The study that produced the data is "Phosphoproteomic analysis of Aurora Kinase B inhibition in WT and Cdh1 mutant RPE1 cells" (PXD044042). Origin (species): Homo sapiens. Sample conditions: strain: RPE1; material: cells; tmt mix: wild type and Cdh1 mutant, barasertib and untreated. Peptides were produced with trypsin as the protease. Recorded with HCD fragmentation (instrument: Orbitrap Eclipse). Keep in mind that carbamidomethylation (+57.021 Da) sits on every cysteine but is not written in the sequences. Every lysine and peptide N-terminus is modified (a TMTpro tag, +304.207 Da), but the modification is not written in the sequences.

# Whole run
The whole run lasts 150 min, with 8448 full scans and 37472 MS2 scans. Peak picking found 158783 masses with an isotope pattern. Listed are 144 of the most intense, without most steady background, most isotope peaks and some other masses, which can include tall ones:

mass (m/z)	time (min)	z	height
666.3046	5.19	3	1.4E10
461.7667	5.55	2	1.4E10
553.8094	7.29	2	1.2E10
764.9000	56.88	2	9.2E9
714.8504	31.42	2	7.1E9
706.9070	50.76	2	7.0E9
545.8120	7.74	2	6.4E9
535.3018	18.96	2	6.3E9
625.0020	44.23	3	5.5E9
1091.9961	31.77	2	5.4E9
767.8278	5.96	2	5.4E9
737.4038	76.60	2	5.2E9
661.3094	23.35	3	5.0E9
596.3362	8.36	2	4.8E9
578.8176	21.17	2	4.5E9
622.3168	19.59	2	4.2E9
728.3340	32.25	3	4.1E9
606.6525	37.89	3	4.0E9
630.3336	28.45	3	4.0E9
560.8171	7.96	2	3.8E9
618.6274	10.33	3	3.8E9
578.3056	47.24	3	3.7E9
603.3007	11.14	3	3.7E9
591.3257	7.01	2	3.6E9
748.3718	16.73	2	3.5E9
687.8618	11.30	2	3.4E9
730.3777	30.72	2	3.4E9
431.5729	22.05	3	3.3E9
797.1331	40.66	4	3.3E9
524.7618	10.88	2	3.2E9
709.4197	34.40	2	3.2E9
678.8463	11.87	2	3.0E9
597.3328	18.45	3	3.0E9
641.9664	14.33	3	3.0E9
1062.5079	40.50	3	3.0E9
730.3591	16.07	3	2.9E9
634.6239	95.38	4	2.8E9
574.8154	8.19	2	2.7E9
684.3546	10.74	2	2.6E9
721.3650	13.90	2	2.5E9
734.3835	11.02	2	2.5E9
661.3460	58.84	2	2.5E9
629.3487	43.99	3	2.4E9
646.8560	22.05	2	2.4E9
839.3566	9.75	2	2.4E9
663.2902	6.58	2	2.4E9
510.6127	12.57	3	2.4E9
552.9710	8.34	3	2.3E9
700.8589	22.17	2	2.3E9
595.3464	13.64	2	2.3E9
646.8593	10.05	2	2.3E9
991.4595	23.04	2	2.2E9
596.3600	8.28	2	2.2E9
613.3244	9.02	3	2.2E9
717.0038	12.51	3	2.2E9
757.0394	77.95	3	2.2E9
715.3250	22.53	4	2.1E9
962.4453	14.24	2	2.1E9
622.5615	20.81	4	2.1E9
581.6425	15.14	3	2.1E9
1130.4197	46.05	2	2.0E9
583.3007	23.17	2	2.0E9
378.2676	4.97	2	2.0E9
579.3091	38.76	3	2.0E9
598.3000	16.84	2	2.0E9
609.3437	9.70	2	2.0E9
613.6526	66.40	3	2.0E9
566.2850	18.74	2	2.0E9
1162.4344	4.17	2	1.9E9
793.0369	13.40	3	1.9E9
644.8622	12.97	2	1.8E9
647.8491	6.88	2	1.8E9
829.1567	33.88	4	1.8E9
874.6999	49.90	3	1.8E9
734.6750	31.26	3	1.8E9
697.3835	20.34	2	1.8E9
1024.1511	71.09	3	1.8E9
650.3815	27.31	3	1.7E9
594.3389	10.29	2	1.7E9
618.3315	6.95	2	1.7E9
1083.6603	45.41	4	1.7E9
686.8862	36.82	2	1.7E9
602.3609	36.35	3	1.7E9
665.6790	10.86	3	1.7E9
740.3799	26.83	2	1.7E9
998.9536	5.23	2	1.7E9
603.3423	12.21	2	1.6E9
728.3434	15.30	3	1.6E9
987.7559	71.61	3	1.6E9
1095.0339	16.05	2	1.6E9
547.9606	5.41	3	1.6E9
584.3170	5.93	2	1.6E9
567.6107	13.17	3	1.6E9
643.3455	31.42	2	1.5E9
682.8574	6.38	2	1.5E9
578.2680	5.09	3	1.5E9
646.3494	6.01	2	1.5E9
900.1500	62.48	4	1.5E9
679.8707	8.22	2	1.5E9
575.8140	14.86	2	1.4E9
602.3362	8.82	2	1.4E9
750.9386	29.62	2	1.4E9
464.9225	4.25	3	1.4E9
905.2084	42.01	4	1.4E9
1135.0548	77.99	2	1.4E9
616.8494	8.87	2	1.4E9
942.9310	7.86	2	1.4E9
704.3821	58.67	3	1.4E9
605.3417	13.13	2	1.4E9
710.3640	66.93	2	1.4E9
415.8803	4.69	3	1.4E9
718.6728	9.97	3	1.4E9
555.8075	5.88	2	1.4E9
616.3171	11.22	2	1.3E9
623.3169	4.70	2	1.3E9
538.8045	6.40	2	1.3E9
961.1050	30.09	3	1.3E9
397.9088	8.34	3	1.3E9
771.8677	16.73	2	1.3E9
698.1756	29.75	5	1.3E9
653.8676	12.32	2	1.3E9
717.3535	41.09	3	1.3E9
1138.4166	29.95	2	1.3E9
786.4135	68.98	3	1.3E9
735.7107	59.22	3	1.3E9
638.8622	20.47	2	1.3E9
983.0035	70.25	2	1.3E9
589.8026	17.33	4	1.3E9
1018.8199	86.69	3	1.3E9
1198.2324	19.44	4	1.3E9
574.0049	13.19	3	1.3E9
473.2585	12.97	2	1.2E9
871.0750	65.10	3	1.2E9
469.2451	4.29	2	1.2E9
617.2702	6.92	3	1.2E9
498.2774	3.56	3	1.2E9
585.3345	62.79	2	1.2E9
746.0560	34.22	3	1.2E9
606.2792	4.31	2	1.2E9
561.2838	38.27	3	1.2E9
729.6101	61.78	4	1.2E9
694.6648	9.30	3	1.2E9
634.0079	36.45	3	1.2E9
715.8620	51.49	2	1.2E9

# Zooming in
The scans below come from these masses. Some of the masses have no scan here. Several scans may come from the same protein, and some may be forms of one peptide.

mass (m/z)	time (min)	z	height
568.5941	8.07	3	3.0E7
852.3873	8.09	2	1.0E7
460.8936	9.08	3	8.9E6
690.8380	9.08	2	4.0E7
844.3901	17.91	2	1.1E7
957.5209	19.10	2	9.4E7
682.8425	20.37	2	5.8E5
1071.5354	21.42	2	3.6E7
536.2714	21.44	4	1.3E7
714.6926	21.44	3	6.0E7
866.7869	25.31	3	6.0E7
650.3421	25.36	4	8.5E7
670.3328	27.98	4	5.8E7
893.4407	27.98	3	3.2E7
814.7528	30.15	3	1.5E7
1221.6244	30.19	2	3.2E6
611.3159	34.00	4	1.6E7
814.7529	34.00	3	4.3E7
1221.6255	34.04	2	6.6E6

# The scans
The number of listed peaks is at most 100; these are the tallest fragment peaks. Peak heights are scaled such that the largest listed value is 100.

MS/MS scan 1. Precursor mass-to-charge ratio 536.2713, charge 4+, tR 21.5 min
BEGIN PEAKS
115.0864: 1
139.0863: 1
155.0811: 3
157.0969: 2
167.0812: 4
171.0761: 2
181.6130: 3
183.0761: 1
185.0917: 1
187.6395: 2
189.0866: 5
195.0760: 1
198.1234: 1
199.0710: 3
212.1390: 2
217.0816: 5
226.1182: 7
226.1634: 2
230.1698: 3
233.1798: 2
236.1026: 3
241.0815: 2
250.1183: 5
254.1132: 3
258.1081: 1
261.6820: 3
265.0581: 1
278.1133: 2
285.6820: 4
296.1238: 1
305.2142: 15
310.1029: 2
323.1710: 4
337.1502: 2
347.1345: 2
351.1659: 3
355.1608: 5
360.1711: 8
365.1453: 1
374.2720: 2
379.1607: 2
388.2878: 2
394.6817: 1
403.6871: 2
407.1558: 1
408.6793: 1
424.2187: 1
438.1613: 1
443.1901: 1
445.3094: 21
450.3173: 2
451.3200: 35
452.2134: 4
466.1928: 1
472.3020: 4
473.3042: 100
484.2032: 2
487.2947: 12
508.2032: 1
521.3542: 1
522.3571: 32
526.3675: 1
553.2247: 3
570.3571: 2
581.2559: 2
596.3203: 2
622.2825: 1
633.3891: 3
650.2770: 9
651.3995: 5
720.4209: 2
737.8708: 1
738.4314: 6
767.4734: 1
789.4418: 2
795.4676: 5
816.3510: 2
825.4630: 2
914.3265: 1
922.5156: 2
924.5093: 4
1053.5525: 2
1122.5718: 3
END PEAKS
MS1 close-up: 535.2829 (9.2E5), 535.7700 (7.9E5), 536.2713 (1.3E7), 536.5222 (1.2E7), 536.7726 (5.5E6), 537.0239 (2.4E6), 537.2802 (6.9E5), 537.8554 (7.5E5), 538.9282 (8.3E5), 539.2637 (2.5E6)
Top candidate: PAPPQEES[Phospho]PSSEAK
P(correct): 99%
Lower-ranked matches: none found
Fragment ions:
- y1 +K, 451.3200
- y1(2+), 226.1634
- y2 +A, 522.3571
- y2(2+), 261.6820
- y3 +E, 651.3995
- y4 +S, 738.4314
- y5 +S, 825.4630
- y6 +P, 922.5156
- b2 +PA, 473.3042
- b3 +P, 570.3571
- b5 +PQ, 795.4676
- b6 +E, 924.5093
- b7 +E, 1053.5525
- y3-18, 633.3891
- y4-18, 720.4209
- y11-98(2+), 737.8708
- b8-98, 1122.5718
- a1, 374.2720
- a2, 445.3094
- a5, 767.4734
- int(PS-28), 157.0969
- int(PS-18), 167.0812
- int(PS), 185.0917
- int(SE-28), 189.0866
- int(PQ-28), 198.1234
- int(SE-18), 199.0710
- int(SE), 217.0816
- int(PQ), 226.1182
- int(QE), 258.1081
- int(S[Phospho]P), 265.0581
- int(PPQ), 323.1710
- int(PQE-18), 337.1502
- int(PQE), 355.1608
- int(PPQE), 452.2134
- int(PQEE), 484.2032
- int(PPQEE), 581.2559
- cleaved tag, 305.2142

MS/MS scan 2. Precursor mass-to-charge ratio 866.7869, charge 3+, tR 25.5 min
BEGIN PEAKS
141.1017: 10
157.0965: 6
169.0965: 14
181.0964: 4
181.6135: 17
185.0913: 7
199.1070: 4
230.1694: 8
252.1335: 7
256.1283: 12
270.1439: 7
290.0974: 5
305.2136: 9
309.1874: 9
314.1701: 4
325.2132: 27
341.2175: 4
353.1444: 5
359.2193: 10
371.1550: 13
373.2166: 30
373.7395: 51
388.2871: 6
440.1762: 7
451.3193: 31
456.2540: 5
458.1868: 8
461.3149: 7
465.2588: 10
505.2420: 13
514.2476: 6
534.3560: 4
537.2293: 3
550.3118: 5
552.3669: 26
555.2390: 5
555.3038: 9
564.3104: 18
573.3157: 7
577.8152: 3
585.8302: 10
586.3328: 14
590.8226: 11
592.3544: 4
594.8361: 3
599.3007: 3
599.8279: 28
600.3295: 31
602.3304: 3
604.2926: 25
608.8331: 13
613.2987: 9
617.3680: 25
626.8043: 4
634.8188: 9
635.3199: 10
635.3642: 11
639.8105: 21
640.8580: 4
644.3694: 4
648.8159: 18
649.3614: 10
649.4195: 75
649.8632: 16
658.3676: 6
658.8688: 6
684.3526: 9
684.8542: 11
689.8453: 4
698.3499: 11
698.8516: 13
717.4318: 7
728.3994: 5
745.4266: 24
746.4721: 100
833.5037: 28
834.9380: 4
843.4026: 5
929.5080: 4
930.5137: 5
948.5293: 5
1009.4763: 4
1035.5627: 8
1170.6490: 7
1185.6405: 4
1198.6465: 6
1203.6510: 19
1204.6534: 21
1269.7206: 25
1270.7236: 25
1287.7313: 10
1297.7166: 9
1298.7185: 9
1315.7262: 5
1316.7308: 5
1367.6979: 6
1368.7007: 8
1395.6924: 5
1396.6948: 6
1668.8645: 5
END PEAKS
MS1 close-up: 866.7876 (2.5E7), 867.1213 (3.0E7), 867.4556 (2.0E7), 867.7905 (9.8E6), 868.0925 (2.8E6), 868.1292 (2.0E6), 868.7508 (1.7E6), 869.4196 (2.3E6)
Top candidate: RSS[Phospho]QPSPTAVPASDSPPTK
P(correct): 55%
Lower-ranked matches: RS[Phospho]SQPSPTAVPASDSPPTK - 45%
The site of the modification is ambiguous.
Fragment ions, assuming the first:
- y1 +K, 451.3193
- y2 +T, 552.3669
- y3 +P, 649.4195
- y3(2+), 325.2132
- y4 +P, 746.4721
- y4(2+), 373.7395
- y5 +S, 833.5037
- y6 +D, 948.5293
- y7 +S, 1035.5627
- y9 +PA, 1203.6510
- y9(2+), 602.3304
- b1 +R, 461.3149
- b4 +SS[Phospho]Q, 843.4026
- b6(2+) +PS, 514.2476
- b8(2+) +PT, 613.2987
- b9(2+) +A, 648.8159
- b10 +V, 1395.6924
- b10(2+), 698.3499
- y2-18, 534.3560
- y6-18, 930.5137
- y9-18, 1185.6405
- b3-98, 617.3680
- b3-98(2+), 309.1874
- b4-98, 745.4266
- b4-98(2+), 373.2166
- b6-98, 929.5080
- b6-18, 1009.4763
- b6-98(2+), 465.2588
- b6-18(2+), 505.2420
- b8-98(2+), 564.3104
- b8-18(2+), 604.2926
- b9-98, 1198.6465
- b9-98(2+), 599.8279
- b9-18(2+), 639.8105
- b10-98, 1297.7166
- b10-98(2+), 649.3614
- a10, 1367.6979
- int(PA-28), 141.1017
- int(PS-28), 157.0965
- int(PA), 169.0965
- int(PT-18), 181.0964
- int(PS), 185.0913
- int(PT), 199.1070
- int(PTA-18), 252.1335
- int(PAS), 256.1283
- int(PTA), 270.1439
- int(SDS), 290.0974
- int(PASD), 371.1550
- int(PASDS), 458.1868
- int(PASDSP), 555.2390
- cleaved tag, 305.2136
- b9-98(2+) M+1, 600.3295
- b10-98(2+) M+1, 649.8632
- b10(2+) M+1, 698.8516
- y9 M+1, 1204.6534
- b10-98 M+1, 1298.7185
- a10 M+1, 1368.7007
- b10 M+1, 1396.6948

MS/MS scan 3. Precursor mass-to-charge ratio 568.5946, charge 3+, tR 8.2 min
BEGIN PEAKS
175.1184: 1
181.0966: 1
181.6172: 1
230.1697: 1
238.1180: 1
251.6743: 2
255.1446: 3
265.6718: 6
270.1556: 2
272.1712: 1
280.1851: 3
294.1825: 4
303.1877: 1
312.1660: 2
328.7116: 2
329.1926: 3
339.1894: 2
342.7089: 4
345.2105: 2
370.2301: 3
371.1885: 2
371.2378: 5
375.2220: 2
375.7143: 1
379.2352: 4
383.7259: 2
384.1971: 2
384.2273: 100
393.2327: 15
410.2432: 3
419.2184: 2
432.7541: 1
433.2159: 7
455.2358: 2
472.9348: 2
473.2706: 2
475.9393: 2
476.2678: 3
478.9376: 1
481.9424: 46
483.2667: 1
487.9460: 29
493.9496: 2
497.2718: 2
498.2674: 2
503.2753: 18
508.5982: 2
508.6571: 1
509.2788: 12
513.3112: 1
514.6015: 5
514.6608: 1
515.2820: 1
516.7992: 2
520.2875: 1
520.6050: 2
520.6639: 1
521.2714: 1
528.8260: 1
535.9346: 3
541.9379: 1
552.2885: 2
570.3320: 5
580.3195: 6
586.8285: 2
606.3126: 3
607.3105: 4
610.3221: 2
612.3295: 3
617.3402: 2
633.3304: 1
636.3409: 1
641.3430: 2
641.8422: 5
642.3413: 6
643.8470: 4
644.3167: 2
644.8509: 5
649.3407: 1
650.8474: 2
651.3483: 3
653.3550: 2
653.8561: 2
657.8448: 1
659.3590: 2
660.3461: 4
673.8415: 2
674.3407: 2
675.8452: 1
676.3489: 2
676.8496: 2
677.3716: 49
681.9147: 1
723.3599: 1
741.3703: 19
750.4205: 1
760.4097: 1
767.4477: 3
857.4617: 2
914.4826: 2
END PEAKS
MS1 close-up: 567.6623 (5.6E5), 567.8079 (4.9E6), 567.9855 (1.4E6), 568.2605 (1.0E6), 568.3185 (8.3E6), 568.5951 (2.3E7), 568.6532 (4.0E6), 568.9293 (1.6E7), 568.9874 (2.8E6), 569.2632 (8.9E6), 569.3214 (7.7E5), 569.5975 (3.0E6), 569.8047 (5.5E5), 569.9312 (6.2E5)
Top candidate: S[Phospho]RGPT[Phospho]PPAM[Oxidation]GPR
P(correct): 90%
Lower-ranked matches: none found
Fragment ions:
- y1 +R, 175.1184
- y2 +P, 272.1712
- y3 +G, 329.1926
- y6 +PAM[Oxidation], 644.3167
- y7 +P, 741.3703
- y7(2+), 371.1885
- y2-17, 255.1446
- y3-17, 312.1660
- y5-64, 483.2667
- y6-64, 580.3195
- y7-64, 677.3716
- y7-64(2+), 339.1894
- b2-98(2+), 265.6718
- b3-98(2+), 294.1825
- b4-98(2+), 342.7089
- b5-98(2+), 433.2159
- prec-98(3+), 535.9346

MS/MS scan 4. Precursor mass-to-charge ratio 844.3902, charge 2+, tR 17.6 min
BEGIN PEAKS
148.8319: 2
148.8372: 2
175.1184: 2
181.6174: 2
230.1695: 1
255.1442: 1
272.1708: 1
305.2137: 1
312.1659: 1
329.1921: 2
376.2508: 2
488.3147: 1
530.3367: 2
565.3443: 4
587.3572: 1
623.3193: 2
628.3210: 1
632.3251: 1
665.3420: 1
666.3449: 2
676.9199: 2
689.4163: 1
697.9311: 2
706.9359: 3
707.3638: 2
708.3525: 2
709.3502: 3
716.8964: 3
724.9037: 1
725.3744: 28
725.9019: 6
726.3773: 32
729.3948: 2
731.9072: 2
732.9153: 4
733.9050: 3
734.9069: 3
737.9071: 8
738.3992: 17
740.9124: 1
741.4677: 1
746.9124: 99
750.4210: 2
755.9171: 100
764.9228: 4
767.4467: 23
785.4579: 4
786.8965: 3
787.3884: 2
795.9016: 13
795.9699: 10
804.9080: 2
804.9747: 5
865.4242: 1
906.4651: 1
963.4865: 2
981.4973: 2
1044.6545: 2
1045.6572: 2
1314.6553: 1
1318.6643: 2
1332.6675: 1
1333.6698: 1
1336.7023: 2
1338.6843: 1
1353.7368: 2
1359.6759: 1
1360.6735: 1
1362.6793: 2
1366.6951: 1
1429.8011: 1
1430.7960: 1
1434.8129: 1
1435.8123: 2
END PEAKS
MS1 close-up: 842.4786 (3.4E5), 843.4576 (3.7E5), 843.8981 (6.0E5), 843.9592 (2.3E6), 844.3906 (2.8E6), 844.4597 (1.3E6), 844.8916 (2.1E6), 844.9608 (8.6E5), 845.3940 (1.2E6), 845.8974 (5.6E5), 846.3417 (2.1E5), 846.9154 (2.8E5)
Compared with scan 3, this peptide measures about 16.00 Da lighter. Shared peaks include scan 3's y1, y2 and y3. Shifted by that mass: scan 3's y7 to 725.3744.
Top candidate: S[Phospho]RGPT[Phospho]PPAMGPR
P(correct): 90%
Lower-ranked matches: none found
Fragment ions:
- y1 +R, 175.1184
- y2 +P, 272.1708
- y3 +G, 329.1921
- y7, 725.3744
- y2-17, 255.1442
- y3-17, 312.1659
- y7-17, 708.3525
- b2-98, 530.3367
- b3-98, 587.3572
- b5-98, 865.4242
- cleaved tag, 305.2137

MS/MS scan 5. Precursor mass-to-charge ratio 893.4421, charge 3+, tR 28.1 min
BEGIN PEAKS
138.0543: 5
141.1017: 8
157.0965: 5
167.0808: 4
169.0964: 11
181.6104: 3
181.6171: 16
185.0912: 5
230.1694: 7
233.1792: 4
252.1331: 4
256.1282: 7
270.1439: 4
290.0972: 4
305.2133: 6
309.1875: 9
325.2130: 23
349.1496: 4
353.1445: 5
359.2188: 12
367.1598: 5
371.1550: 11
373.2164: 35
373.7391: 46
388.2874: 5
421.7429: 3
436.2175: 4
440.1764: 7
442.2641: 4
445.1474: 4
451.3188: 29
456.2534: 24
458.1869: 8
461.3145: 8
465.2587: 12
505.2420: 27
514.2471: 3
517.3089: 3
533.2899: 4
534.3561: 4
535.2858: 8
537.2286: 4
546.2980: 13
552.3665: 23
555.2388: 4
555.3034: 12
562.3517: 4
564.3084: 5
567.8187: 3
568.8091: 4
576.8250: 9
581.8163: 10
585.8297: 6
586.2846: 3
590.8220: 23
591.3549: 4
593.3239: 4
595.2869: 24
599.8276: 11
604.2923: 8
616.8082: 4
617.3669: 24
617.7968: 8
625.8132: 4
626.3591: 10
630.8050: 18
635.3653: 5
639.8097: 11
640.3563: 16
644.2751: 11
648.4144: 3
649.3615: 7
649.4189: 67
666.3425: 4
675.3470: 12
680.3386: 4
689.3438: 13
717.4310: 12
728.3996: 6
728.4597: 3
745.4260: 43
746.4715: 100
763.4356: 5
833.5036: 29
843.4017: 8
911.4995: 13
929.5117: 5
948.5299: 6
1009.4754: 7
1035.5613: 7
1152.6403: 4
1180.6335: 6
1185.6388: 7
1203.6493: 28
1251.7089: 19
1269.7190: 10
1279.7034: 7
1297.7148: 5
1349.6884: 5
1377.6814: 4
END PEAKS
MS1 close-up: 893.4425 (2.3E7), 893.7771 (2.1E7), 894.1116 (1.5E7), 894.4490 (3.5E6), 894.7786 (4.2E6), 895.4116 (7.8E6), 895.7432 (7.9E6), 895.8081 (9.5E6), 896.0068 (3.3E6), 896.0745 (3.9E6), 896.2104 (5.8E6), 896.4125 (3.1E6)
Top candidate: RSS[Phospho]QPSPT[Phospho]AVPASDSPPTK
P(correct): 50%
Lower-ranked matches: RS[Phospho]SQPSPT[Phospho]AVPASDSPPTK - 25%; RSS[Phospho]QPS[Phospho]PTAVPASDSPPTK - 10%; RS[Phospho]SQPS[Phospho]PTAVPASDSPPTK - 5%
The site of the modification is ambiguous.
Fragment ions, assuming the first:
- y1 +K, 451.3188
- y2 +T, 552.3665
- y3 +P, 649.4189
- y3(2+), 325.2130
- y4 +P, 746.4715
- y4(2+), 373.7391
- y5 +S, 833.5036
- y6 +D, 948.5299
- y7 +S, 1035.5613
- y9 +PA, 1203.6493
- b1 +R, 461.3145
- b4 +SS[Phospho]Q, 843.4017
- b6(2+) +PS, 514.2471
- y2-18, 534.3561
- y4-18, 728.4597
- y9-18, 1185.6388
- y9-18(2+), 593.3239
- b3-98, 617.3669
- b3-98(2+), 309.1875
- b4-98, 745.4260
- b4-98(2+), 373.2164
- b5-98(2+), 421.7429
- b6-98, 929.5117
- b6-18, 1009.4754
- b6-98(2+), 465.2587
- b6-18(2+), 505.2420
- b8-98(2+), 604.2923
- b8-18(2+), 644.2751
- b9-98(2+), 639.8097
- b10-98, 1377.6814
- b10-98(2+), 689.3438
- int(PA-28), 141.1017
- int(PS-28), 157.0965
- int(PS-18), 167.0808
- int(PA), 169.0964
- int(PS), 185.0912
- int(PAS), 256.1282
- int(SDS), 290.0972
- int(PASD), 371.1550
- int(PASDS), 458.1869
- int(PASDSP), 555.2388
- cleaved tag, 305.2133

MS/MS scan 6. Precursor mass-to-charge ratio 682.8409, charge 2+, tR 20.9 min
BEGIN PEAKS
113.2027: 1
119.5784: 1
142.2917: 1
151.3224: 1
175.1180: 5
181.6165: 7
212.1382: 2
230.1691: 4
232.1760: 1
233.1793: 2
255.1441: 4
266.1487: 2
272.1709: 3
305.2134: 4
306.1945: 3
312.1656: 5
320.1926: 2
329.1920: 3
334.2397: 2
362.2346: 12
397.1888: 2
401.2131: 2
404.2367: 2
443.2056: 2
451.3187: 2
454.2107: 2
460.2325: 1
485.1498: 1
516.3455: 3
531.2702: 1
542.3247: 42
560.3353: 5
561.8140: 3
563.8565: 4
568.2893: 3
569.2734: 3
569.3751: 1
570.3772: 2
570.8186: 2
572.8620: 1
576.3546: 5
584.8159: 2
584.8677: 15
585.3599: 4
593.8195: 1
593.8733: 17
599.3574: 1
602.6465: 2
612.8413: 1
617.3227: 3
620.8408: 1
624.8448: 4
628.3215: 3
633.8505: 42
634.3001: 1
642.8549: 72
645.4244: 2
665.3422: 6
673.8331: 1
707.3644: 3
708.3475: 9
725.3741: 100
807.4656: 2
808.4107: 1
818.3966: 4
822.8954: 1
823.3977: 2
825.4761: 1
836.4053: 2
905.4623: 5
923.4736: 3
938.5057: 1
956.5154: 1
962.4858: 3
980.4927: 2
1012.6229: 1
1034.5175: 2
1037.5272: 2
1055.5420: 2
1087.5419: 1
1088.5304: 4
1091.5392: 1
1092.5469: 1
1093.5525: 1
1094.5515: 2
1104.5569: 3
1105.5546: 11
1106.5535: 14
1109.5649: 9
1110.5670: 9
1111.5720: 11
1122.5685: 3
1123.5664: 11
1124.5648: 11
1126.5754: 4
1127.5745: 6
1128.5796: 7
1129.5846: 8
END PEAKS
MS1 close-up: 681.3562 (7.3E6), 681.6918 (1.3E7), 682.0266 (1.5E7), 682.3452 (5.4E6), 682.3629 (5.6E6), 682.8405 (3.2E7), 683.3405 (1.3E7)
Relative to scan 4, this peptide measures about 323.10 Da lighter. Recurring here: scan 4's y1, y2, y3 and y7.
Top candidate: GPT[Phospho]PPAMGPR
P(correct): 99%
Lower-ranked matches: none found
Fragment ions:
- y1 +R, 175.1180
- y2 +P, 272.1709
- y3 +G, 329.1920
- y4 +M, 460.2325
- y5 +A, 531.2702
- y6 +P, 628.3215
- y7 +P, 725.3741
- b1 +G, 362.2346
- y2-17, 255.1441
- y3-17, 312.1656
- y4-17, 443.2056
- y7-17, 708.3475
- y8-98, 808.4107
- b3-98, 542.3247
- b6-98, 807.4656
- b7-98, 938.5057
- a1, 334.2397
- prec-98(2+), 633.8505
- prec-18(2+), 673.8331
- int(PPA), 266.1487
- int(PPAM), 397.1888
- int(PPAMG), 454.2107
- cleaved tag, 305.2134

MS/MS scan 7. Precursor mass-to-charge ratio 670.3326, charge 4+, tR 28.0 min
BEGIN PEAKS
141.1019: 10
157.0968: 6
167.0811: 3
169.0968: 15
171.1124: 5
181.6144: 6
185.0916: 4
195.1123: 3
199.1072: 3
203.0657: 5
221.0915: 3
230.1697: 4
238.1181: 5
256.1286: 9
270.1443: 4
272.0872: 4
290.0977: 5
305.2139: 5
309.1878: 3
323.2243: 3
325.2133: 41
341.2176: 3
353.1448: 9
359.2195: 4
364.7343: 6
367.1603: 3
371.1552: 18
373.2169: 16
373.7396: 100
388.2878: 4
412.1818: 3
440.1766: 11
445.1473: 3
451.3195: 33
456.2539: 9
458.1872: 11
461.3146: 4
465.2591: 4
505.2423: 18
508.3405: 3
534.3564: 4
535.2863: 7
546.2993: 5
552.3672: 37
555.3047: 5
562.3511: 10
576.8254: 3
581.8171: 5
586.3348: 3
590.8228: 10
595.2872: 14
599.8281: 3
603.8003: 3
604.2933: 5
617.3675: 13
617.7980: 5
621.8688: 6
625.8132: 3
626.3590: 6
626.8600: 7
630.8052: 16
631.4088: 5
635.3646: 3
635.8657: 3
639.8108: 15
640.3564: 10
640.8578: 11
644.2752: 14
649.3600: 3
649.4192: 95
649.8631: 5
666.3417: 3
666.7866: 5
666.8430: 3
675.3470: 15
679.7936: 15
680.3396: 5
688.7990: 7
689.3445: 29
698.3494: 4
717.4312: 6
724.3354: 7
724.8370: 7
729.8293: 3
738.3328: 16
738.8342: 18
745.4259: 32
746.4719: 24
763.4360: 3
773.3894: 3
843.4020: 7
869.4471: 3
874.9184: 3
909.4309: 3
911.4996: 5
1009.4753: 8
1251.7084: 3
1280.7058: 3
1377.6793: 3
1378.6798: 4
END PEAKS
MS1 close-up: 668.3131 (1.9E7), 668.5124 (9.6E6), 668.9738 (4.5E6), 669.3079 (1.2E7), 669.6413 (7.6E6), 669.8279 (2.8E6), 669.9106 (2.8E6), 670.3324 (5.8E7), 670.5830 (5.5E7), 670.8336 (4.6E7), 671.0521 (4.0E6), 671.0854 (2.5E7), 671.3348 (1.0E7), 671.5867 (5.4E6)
Top candidate: RSS[Phospho]QPS[Phospho]PTAVPASDSPPTK
P(correct): 55%
Lower-ranked matches: RS[Phospho]SQPS[Phospho]PTAVPASDSPPTK - 45%
The site of the modification is ambiguous.
Fragment ions, assuming the first:
- y1 +K, 451.3195
- y2 +T, 552.3672
- y3 +P, 649.4192
- y3(2+), 325.2133
- y4 +P, 746.4719
- y4(2+), 373.7396
- b1 +R, 461.3146
- b4 +SS[Phospho]Q, 843.4020
- b9(2+), 688.7990
- b10(2+) +V, 738.3328
- y2-18, 534.3564
- y3-18, 631.4088
- y4-18(2+), 364.7343
- b3-98, 617.3675
- b3-98(2+), 309.1878
- b4-98, 745.4259
- b4-98(2+), 373.2169
- b6-98, 1009.4753
- b6-98(2+), 505.2423
- b8-98(2+), 604.2933
- b8-18(2+), 644.2752
- b9-98(2+), 639.8108
- b9-18(2+), 679.7936
- b10-98, 1377.6793
- b10-98(2+), 689.3445
- b12-98(2+), 773.3894
- int(PA-28), 141.1019
- int(SP-28), 157.0968
- int(SP-18), 167.0811
- int(PA), 169.0968
- int(AV), 171.1124
- int(SP), 185.0916
- int(PP), 195.1123
- int(PT), 199.1072
- int(SD), 203.0657
- int(PAS-18), 238.1181
- int(PAS), 256.1286
- int(PTA), 270.1443
- int(SDS-18), 272.0872
- int(SDS), 290.0977
- int(PASD), 371.1552
- int(PASDS), 458.1872
- cleaved tag, 305.2139
- b10(2+) M+1, 738.8342
- b10-98 M+1, 1378.6798

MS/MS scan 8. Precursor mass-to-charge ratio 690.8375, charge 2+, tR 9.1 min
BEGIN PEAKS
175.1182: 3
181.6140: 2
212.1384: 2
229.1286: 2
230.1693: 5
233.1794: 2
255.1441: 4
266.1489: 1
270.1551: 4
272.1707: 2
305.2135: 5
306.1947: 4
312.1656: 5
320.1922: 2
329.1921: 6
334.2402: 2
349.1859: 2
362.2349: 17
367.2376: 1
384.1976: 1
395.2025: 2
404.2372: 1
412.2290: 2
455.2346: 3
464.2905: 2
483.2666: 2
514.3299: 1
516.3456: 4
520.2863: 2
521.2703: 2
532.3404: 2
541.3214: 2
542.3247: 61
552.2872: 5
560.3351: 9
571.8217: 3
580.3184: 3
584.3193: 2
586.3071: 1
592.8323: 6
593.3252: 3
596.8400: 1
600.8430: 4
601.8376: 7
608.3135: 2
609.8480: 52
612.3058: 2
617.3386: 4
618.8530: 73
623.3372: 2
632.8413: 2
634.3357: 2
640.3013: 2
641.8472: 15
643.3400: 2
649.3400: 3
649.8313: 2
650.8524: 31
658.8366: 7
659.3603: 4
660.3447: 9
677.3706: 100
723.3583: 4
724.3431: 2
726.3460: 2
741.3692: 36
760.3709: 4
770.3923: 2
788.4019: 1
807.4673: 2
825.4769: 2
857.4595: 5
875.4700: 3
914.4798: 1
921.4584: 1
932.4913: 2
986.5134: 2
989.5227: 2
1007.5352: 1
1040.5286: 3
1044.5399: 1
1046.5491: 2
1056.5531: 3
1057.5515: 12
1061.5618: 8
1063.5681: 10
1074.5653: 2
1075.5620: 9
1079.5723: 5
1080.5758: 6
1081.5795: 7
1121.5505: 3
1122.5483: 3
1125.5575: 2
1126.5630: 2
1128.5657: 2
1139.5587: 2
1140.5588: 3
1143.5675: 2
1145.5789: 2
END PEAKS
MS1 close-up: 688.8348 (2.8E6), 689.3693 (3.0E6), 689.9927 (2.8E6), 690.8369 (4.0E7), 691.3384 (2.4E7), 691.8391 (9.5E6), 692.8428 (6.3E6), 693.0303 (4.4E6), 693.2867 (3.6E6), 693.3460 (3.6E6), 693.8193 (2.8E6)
Relative to scan 6, the neutral mass is about 15.99 Da heavier. Recurring here: that scan's b1, y1, y2 and y3. Moved by the same mass: scan 6's y7 to 741.3692.
Top candidate: GPT[Phospho]PPAM[Oxidation]GPR
P(correct): 99%
Lower-ranked matches: none found
Fragment ions:
- y1 +R, 175.1182
- y2 +P, 272.1707
- y3 +G, 329.1921
- y7, 741.3692
- b1 +G, 362.2349
- b3 +PT[Phospho], 640.3013
- y2-17, 255.1441
- y3-17, 312.1656
- y4-64, 412.2290
- y5-64, 483.2666
- y6-64, 580.3184
- y7-64, 677.3706
- y7-17, 724.3431
- y9-98, 921.4584
- b3-98, 542.3247
- b6-98, 807.4673
- a1, 334.2402
- a3, 612.3058
- prec-98(2+), 641.8472
- prec-64(2+), 658.8366
- int(PPA), 266.1489
- cleaved tag, 305.2135

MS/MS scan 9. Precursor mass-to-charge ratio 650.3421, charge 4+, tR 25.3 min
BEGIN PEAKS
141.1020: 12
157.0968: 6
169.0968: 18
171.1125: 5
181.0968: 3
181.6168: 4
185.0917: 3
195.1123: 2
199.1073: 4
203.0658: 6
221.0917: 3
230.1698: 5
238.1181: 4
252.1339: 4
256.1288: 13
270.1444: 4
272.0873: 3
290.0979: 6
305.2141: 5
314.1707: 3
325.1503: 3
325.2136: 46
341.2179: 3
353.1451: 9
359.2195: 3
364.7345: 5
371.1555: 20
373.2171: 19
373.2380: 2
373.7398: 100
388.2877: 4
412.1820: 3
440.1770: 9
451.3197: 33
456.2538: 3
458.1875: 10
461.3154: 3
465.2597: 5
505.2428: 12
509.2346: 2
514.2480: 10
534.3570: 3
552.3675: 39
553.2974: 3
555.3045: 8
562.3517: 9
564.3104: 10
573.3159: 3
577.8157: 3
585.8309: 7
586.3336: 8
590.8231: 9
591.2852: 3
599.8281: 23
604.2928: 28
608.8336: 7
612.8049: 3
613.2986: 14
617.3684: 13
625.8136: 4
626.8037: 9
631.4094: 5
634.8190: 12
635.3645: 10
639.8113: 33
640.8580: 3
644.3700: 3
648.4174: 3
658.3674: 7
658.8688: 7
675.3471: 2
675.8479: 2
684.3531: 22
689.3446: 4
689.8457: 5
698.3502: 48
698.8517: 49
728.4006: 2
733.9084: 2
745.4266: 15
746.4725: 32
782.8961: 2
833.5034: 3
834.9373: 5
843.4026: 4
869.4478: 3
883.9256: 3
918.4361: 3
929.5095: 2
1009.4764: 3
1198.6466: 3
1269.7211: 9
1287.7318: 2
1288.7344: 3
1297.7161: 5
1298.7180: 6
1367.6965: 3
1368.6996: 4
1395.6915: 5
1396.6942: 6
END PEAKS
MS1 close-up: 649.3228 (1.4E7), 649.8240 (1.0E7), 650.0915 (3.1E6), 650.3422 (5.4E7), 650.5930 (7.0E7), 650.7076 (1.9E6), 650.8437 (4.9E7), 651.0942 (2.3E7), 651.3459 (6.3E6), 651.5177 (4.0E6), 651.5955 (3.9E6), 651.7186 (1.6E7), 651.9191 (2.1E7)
Top candidate: RSS[Phospho]QPSPTAVPASDSPPTK
P(correct): 50%
Lower-ranked matches: RS[Phospho]SQPSPTAVPASDSPPTK - 50%
The site of the modification is ambiguous.
Fragment ions, assuming the first:
- y1 +K, 451.3197
- y2 +T, 552.3675
- y3(2+) +P, 325.2136
- y4 +P, 746.4725
- y4(2+), 373.7398
- y5 +S, 833.5034
- b1 +R, 461.3154
- b4 +SS[Phospho]Q, 843.4026
- b6(2+) +PS, 514.2480
- b8(2+) +PT, 613.2986
- b10 +AV, 1395.6915
- b10(2+), 698.3502
- y2-18, 534.3570
- y3-18, 631.4094
- y4-18(2+), 364.7345
- b3-98, 617.3684
- b4-98, 745.4266
- b4-98(2+), 373.2171
- b6-98, 929.5095
- b6-18, 1009.4764
- b6-98(2+), 465.2597
- b6-18(2+), 505.2428
- b8-98(2+), 564.3104
- b8-18(2+), 604.2928
- b9-98, 1198.6466
- b9-98(2+), 599.8281
- b9-18(2+), 639.8113
- b10-98, 1297.7161
- b10-18(2+), 689.3446
- b15-17(2+), 918.4361
- a10, 1367.6965
- int(PA-28), 141.1020
- int(PS-28), 157.0968
- int(PA), 169.0968
- int(AV), 171.1125
- int(PT-18), 181.0968
- int(PS), 185.0917
- int(PP), 195.1123
- int(PT), 199.1073
- int(SD), 203.0658
- int(PAS-18), 238.1181
- int(PTA-18), 252.1339
- int(PAS), 256.1288
- int(PTA), 270.1444
- int(SDS-18), 272.0873
- int(SDS), 290.0979
- int(PASD), 371.1555
- int(PASDS), 458.1875
- int(PSPTAV), 553.2974
- cleaved tag, 305.2141
- b10-18(2+) M+1, 689.8457
- b10(2+) M+1, 698.8517
- b10-98 M+1, 1298.7180
- a10 M+1, 1368.6996
- b10 M+1, 1396.6942

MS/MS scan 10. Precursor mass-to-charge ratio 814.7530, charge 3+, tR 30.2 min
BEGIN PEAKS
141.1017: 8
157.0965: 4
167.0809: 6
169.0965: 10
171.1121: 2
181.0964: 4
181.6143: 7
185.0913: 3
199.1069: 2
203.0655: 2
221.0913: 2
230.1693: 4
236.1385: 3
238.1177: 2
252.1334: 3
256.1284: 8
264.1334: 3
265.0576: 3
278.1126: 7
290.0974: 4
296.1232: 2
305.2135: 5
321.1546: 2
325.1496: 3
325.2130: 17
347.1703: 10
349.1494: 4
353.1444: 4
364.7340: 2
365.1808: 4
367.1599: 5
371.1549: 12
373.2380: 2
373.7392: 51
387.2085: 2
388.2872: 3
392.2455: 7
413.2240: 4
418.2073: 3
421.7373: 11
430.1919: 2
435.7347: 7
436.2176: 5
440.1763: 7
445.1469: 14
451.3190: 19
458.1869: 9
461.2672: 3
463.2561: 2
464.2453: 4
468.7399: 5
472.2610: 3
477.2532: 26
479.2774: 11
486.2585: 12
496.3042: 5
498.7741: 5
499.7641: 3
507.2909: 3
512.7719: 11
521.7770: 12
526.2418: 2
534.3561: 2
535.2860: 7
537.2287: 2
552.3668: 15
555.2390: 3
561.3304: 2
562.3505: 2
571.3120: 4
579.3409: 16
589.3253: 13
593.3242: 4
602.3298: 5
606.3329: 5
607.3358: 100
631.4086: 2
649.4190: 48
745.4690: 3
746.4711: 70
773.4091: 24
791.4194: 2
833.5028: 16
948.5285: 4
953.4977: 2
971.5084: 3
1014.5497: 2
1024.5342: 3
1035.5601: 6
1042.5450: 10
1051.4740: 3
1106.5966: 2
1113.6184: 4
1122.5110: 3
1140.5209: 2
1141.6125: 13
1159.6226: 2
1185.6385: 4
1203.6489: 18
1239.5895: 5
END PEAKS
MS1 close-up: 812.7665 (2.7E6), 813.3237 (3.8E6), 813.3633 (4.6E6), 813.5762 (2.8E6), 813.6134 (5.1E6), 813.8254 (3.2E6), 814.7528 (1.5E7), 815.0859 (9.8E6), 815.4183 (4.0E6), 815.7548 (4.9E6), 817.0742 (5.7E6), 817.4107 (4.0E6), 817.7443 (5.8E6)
Top candidate: SSQPS[Phospho]PTAVPASDSPPTK
P(correct): 99%
Lower-ranked matches: none found
Fragment ions:
- y1 +K, 451.3190
- y2 +T, 552.3668
- y3 +P, 649.4190
- y3(2+), 325.2130
- y4 +P, 746.4711
- y4(2+), 373.7392
- y5 +S, 833.5028
- y6 +D, 948.5285
- y7 +S, 1035.5601
- y8 +A, 1106.5966
- y9 +P, 1203.6489
- y9(2+), 602.3298
- b1 +S, 392.2455
- b2 +S, 479.2774
- b3 +Q, 607.3358
- b8, 1140.5209
- b9 +V, 1239.5895
- y2-18, 534.3561
- y3-18, 631.4086
- y4-18(2+), 364.7340
- y9-18, 1185.6385
- y9-18(2+), 593.3242
- b2-18, 461.2672
- b3-18, 589.3253
- b5-98, 773.4091
- b7-98, 971.5084
- b7-18, 1051.4740
- b8-98, 1042.5450
- b8-18, 1122.5110
- b9-98, 1141.6125
- a3, 579.3409
- int(PA-28), 141.1017
- int(SP-28), 157.0965
- int(SP-18), 167.0809
- int(PA), 169.0965
- int(AV), 171.1121
- int(PT-18), 181.0964
- int(SP), 185.0913
- int(PT), 199.1069
- int(SD), 203.0655
- int(PAS-18), 238.1177
- int(PAS), 256.1284
- int(PS[Phospho]), 265.0576
- int(SDS), 290.0974
- int(PASD), 371.1549
- int(PASDS), 458.1869
- int(PASDSP), 555.2390
- cleaved tag, 305.2135

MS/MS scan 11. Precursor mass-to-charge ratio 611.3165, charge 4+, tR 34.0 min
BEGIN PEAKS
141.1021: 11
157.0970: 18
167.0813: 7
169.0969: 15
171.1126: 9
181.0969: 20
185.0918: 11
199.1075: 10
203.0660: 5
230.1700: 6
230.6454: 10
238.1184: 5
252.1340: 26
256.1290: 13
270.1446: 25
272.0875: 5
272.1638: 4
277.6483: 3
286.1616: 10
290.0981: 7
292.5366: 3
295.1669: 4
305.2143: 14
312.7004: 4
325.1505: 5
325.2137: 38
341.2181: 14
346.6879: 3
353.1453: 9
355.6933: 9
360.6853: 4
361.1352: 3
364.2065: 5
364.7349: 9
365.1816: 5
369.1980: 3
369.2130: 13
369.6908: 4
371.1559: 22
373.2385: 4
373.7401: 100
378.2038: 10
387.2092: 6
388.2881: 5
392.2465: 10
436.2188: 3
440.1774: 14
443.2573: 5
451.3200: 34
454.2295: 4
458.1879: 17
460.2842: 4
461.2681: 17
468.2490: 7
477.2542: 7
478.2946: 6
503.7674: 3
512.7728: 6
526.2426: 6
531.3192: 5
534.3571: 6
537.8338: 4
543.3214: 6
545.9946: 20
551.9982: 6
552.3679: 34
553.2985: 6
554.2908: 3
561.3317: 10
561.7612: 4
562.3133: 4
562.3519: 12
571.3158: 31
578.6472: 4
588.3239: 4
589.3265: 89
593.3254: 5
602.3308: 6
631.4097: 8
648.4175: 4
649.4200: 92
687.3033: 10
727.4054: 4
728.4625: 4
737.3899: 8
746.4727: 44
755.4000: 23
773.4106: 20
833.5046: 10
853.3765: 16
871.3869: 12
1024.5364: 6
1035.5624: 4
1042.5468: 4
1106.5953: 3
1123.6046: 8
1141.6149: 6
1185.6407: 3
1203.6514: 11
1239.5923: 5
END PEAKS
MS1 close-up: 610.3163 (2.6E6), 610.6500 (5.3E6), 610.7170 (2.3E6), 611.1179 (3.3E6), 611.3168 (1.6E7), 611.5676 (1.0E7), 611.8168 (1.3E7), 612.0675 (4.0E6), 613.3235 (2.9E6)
The same neutral mass as scan 10, at another charge, but 4 min later. A modification may sit on another residue here, which would move the fragments between the two sites. Recurring here: that scan's y3(2+), y4, y4(2+), y5, y7, y8, y9 and y9(2+).
Top candidate: SS[Phospho]QPSPTAVPASDSPPTK
P(correct): 95%
Lower-ranked matches: none found
Fragment ions:
- y1 +K, 451.3200
- y2 +T, 552.3679
- y3 +P, 649.4200
- y3(2+), 325.2137
- y4 +P, 746.4727
- y4(2+), 373.7401
- y5 +S, 833.5046
- y7 +SD, 1035.5624
- y8 +A, 1106.5953
- y9 +P, 1203.6514
- y9(2+), 602.3308
- b1 +S, 392.2465
- b3 +S[Phospho]Q, 687.3033
- b5 +PS, 871.3869
- b9, 1239.5923
- y2-18, 534.3571
- y3-18, 631.4097
- y4-18, 728.4625
- y4-18(2+), 364.7349
- y9-18, 1185.6407
- y9-18(2+), 593.3254
- b2-98, 461.2681
- b3-98, 589.3265
- b5-98, 773.4106
- b5-18, 853.3765
- b8-98, 1042.5468
- b9-98, 1141.6149
- int(PA-28), 141.1021
- int(PS-28), 157.0970
- int(PS-18), 167.0813
- int(PA), 169.0969
- int(AV), 171.1126
- int(PT-18), 181.0969
- int(PS), 185.0918
- int(PT), 199.1075
- int(SD), 203.0660
- int(PAS-18), 238.1184
- int(PTA-18), 252.1340
- int(PAS), 256.1290
- int(PTA), 270.1446
- int(SDS-18), 272.0875
- int(SDS), 290.0981
- int(ASDS), 361.1352
- int(PTAV), 369.2130
- int(PASD), 371.1559
- int(PSPTA), 454.2295
- int(PASDS), 458.1879
- int(PSPTAV), 553.2985
- cleaved tag, 305.2143

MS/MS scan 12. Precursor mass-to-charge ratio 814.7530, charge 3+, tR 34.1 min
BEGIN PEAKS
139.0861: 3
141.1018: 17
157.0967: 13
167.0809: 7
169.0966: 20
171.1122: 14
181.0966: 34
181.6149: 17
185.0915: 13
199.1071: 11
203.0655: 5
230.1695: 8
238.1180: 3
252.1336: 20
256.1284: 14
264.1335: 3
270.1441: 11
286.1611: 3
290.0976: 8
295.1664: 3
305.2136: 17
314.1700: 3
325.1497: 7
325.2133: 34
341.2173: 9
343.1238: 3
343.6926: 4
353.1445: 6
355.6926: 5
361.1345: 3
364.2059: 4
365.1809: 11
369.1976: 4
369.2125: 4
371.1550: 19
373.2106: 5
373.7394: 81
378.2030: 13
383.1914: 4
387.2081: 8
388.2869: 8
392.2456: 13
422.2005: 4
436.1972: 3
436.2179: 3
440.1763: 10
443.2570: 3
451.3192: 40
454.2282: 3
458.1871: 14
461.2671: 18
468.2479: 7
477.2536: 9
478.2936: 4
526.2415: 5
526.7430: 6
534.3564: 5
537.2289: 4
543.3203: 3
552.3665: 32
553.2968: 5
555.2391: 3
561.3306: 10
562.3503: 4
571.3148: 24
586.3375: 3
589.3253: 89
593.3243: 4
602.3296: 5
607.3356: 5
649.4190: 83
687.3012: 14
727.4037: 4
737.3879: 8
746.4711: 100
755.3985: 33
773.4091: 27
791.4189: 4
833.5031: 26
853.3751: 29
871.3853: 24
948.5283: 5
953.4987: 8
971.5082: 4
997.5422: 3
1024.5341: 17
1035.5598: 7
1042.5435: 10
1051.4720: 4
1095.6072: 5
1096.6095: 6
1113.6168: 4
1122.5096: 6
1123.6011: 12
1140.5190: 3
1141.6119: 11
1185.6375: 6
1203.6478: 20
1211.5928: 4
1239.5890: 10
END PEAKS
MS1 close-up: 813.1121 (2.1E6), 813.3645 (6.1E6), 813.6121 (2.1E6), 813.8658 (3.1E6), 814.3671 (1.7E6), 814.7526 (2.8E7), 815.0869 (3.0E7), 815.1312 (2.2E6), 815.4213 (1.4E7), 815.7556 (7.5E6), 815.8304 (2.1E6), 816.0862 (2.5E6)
The same precursor as scan 10, but 4 min later. A modification may sit on another residue here, which would move the fragments between the two sites. The peaks in common include that scan's y3(2+), y4, y4(2+), y5, y6, y7, y9 and y9(2+).
Top candidate: SS[Phospho]QPSPTAVPASDSPPTK
P(correct): 95%
Lower-ranked matches: none found
Fragment ions:
- y1 +K, 451.3192
- y2 +T, 552.3665
- y3 +P, 649.4190
- y3(2+), 325.2133
- y4 +P, 746.4711
- y4(2+), 373.7394
- y5 +S, 833.5031
- y6 +D, 948.5283
- y7 +S, 1035.5598
- y9 +PA, 1203.6478
- y9(2+), 602.3296
- b1 +S, 392.2456
- b3 +S[Phospho]Q, 687.3012
- b5 +PS, 871.3853
- b8 +PTA, 1140.5190
- b9 +V, 1239.5890
- y2-18, 534.3564
- y9-18, 1185.6375
- y9-18(2+), 593.3243
- b2-98, 461.2671
- b3-98, 589.3253
- b5-98, 773.4091
- b5-18, 853.3751
- b7-98, 971.5082
- b7-18, 1051.4720
- b8-98, 1042.5435
- b8-18, 1122.5096
- b9-98, 1141.6119
- a9, 1211.5928
- int(PA-28), 141.1018
- int(PS-28), 157.0967
- int(PS-18), 167.0809
- int(PA), 169.0966
- int(AV), 171.1122
- int(PT-18), 181.0966
- int(PS), 185.0915
- int(PT), 199.1071
- int(SD), 203.0655
- int(PAS-18), 238.1180
- int(PTA-18), 252.1336
- int(PAS), 256.1284
- int(PTA), 270.1441
- int(SDS), 290.0976
- int(ASDS), 361.1345
- int(PTAV), 369.2125
- int(PASD), 371.1550
- int(PSPT), 383.1914
- int(PSPTA), 454.2282
- int(PASDS), 458.1871
- int(PSPTAV), 553.2968
- int(PASDSP), 555.2391
- cleaved tag, 305.2136

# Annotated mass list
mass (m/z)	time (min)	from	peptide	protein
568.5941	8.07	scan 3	S[Phospho]RGPT[Phospho]PPAM[Oxidation]GPR	MAP7D1
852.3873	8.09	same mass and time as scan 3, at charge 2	S[Phospho]RGPT[Phospho]PPAM[Oxidation]GPR	MAP7D1
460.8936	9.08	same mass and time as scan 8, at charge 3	GPT[Phospho]PPAM[Oxidation]GPR	MAP7D1
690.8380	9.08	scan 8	GPT[Phospho]PPAM[Oxidation]GPR	MAP7D1
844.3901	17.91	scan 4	S[Phospho]RGPT[Phospho]PPAMGPR	MAP7D1
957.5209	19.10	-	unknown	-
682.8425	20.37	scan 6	GPT[Phospho]PPAMGPR	MAP7D1
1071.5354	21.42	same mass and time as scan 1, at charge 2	PAPPQEES[Phospho]PSSEAK	MAP7D1
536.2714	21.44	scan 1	PAPPQEES[Phospho]PSSEAK	MAP7D1
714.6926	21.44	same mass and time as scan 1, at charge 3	PAPPQEES[Phospho]PSSEAK	MAP7D1
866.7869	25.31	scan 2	RSS[Phospho]QPSPTAVPASDSPPTK (site uncertain)	MAP7D1
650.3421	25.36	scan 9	RSS[Phospho]QPSPTAVPASDSPPTK (site uncertain)	MAP7D1
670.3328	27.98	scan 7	RSS[Phospho]QPS[Phospho]PTAVPASDSPPTK (site uncertain)	MAP7D1
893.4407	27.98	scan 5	RSS[Phospho]QPSPT[Phospho]AVPASDSPPTK (site uncertain)	MAP7D1
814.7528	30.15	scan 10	SSQPS[Phospho]PTAVPASDSPPTK	MAP7D1
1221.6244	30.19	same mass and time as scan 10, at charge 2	SSQPS[Phospho]PTAVPASDSPPTK	MAP7D1
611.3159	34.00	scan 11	SS[Phospho]QPSPTAVPASDSPPTK	MAP7D1
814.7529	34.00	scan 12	SS[Phospho]QPSPTAVPASDSPPTK	MAP7D1
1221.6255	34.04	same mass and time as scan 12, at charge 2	SS[Phospho]QPSPTAVPASDSPPTK	MAP7D1

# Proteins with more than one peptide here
- Scans 1, 2, 3, 4, 5, 6, 7, 8, 9, 10, 11 and 12: 5 peptides of MAP7 domain-containing protein 1 (MAP7D1, Q3KQU3). These scans cover residues 79-104 and 111-129 of its 841 residues.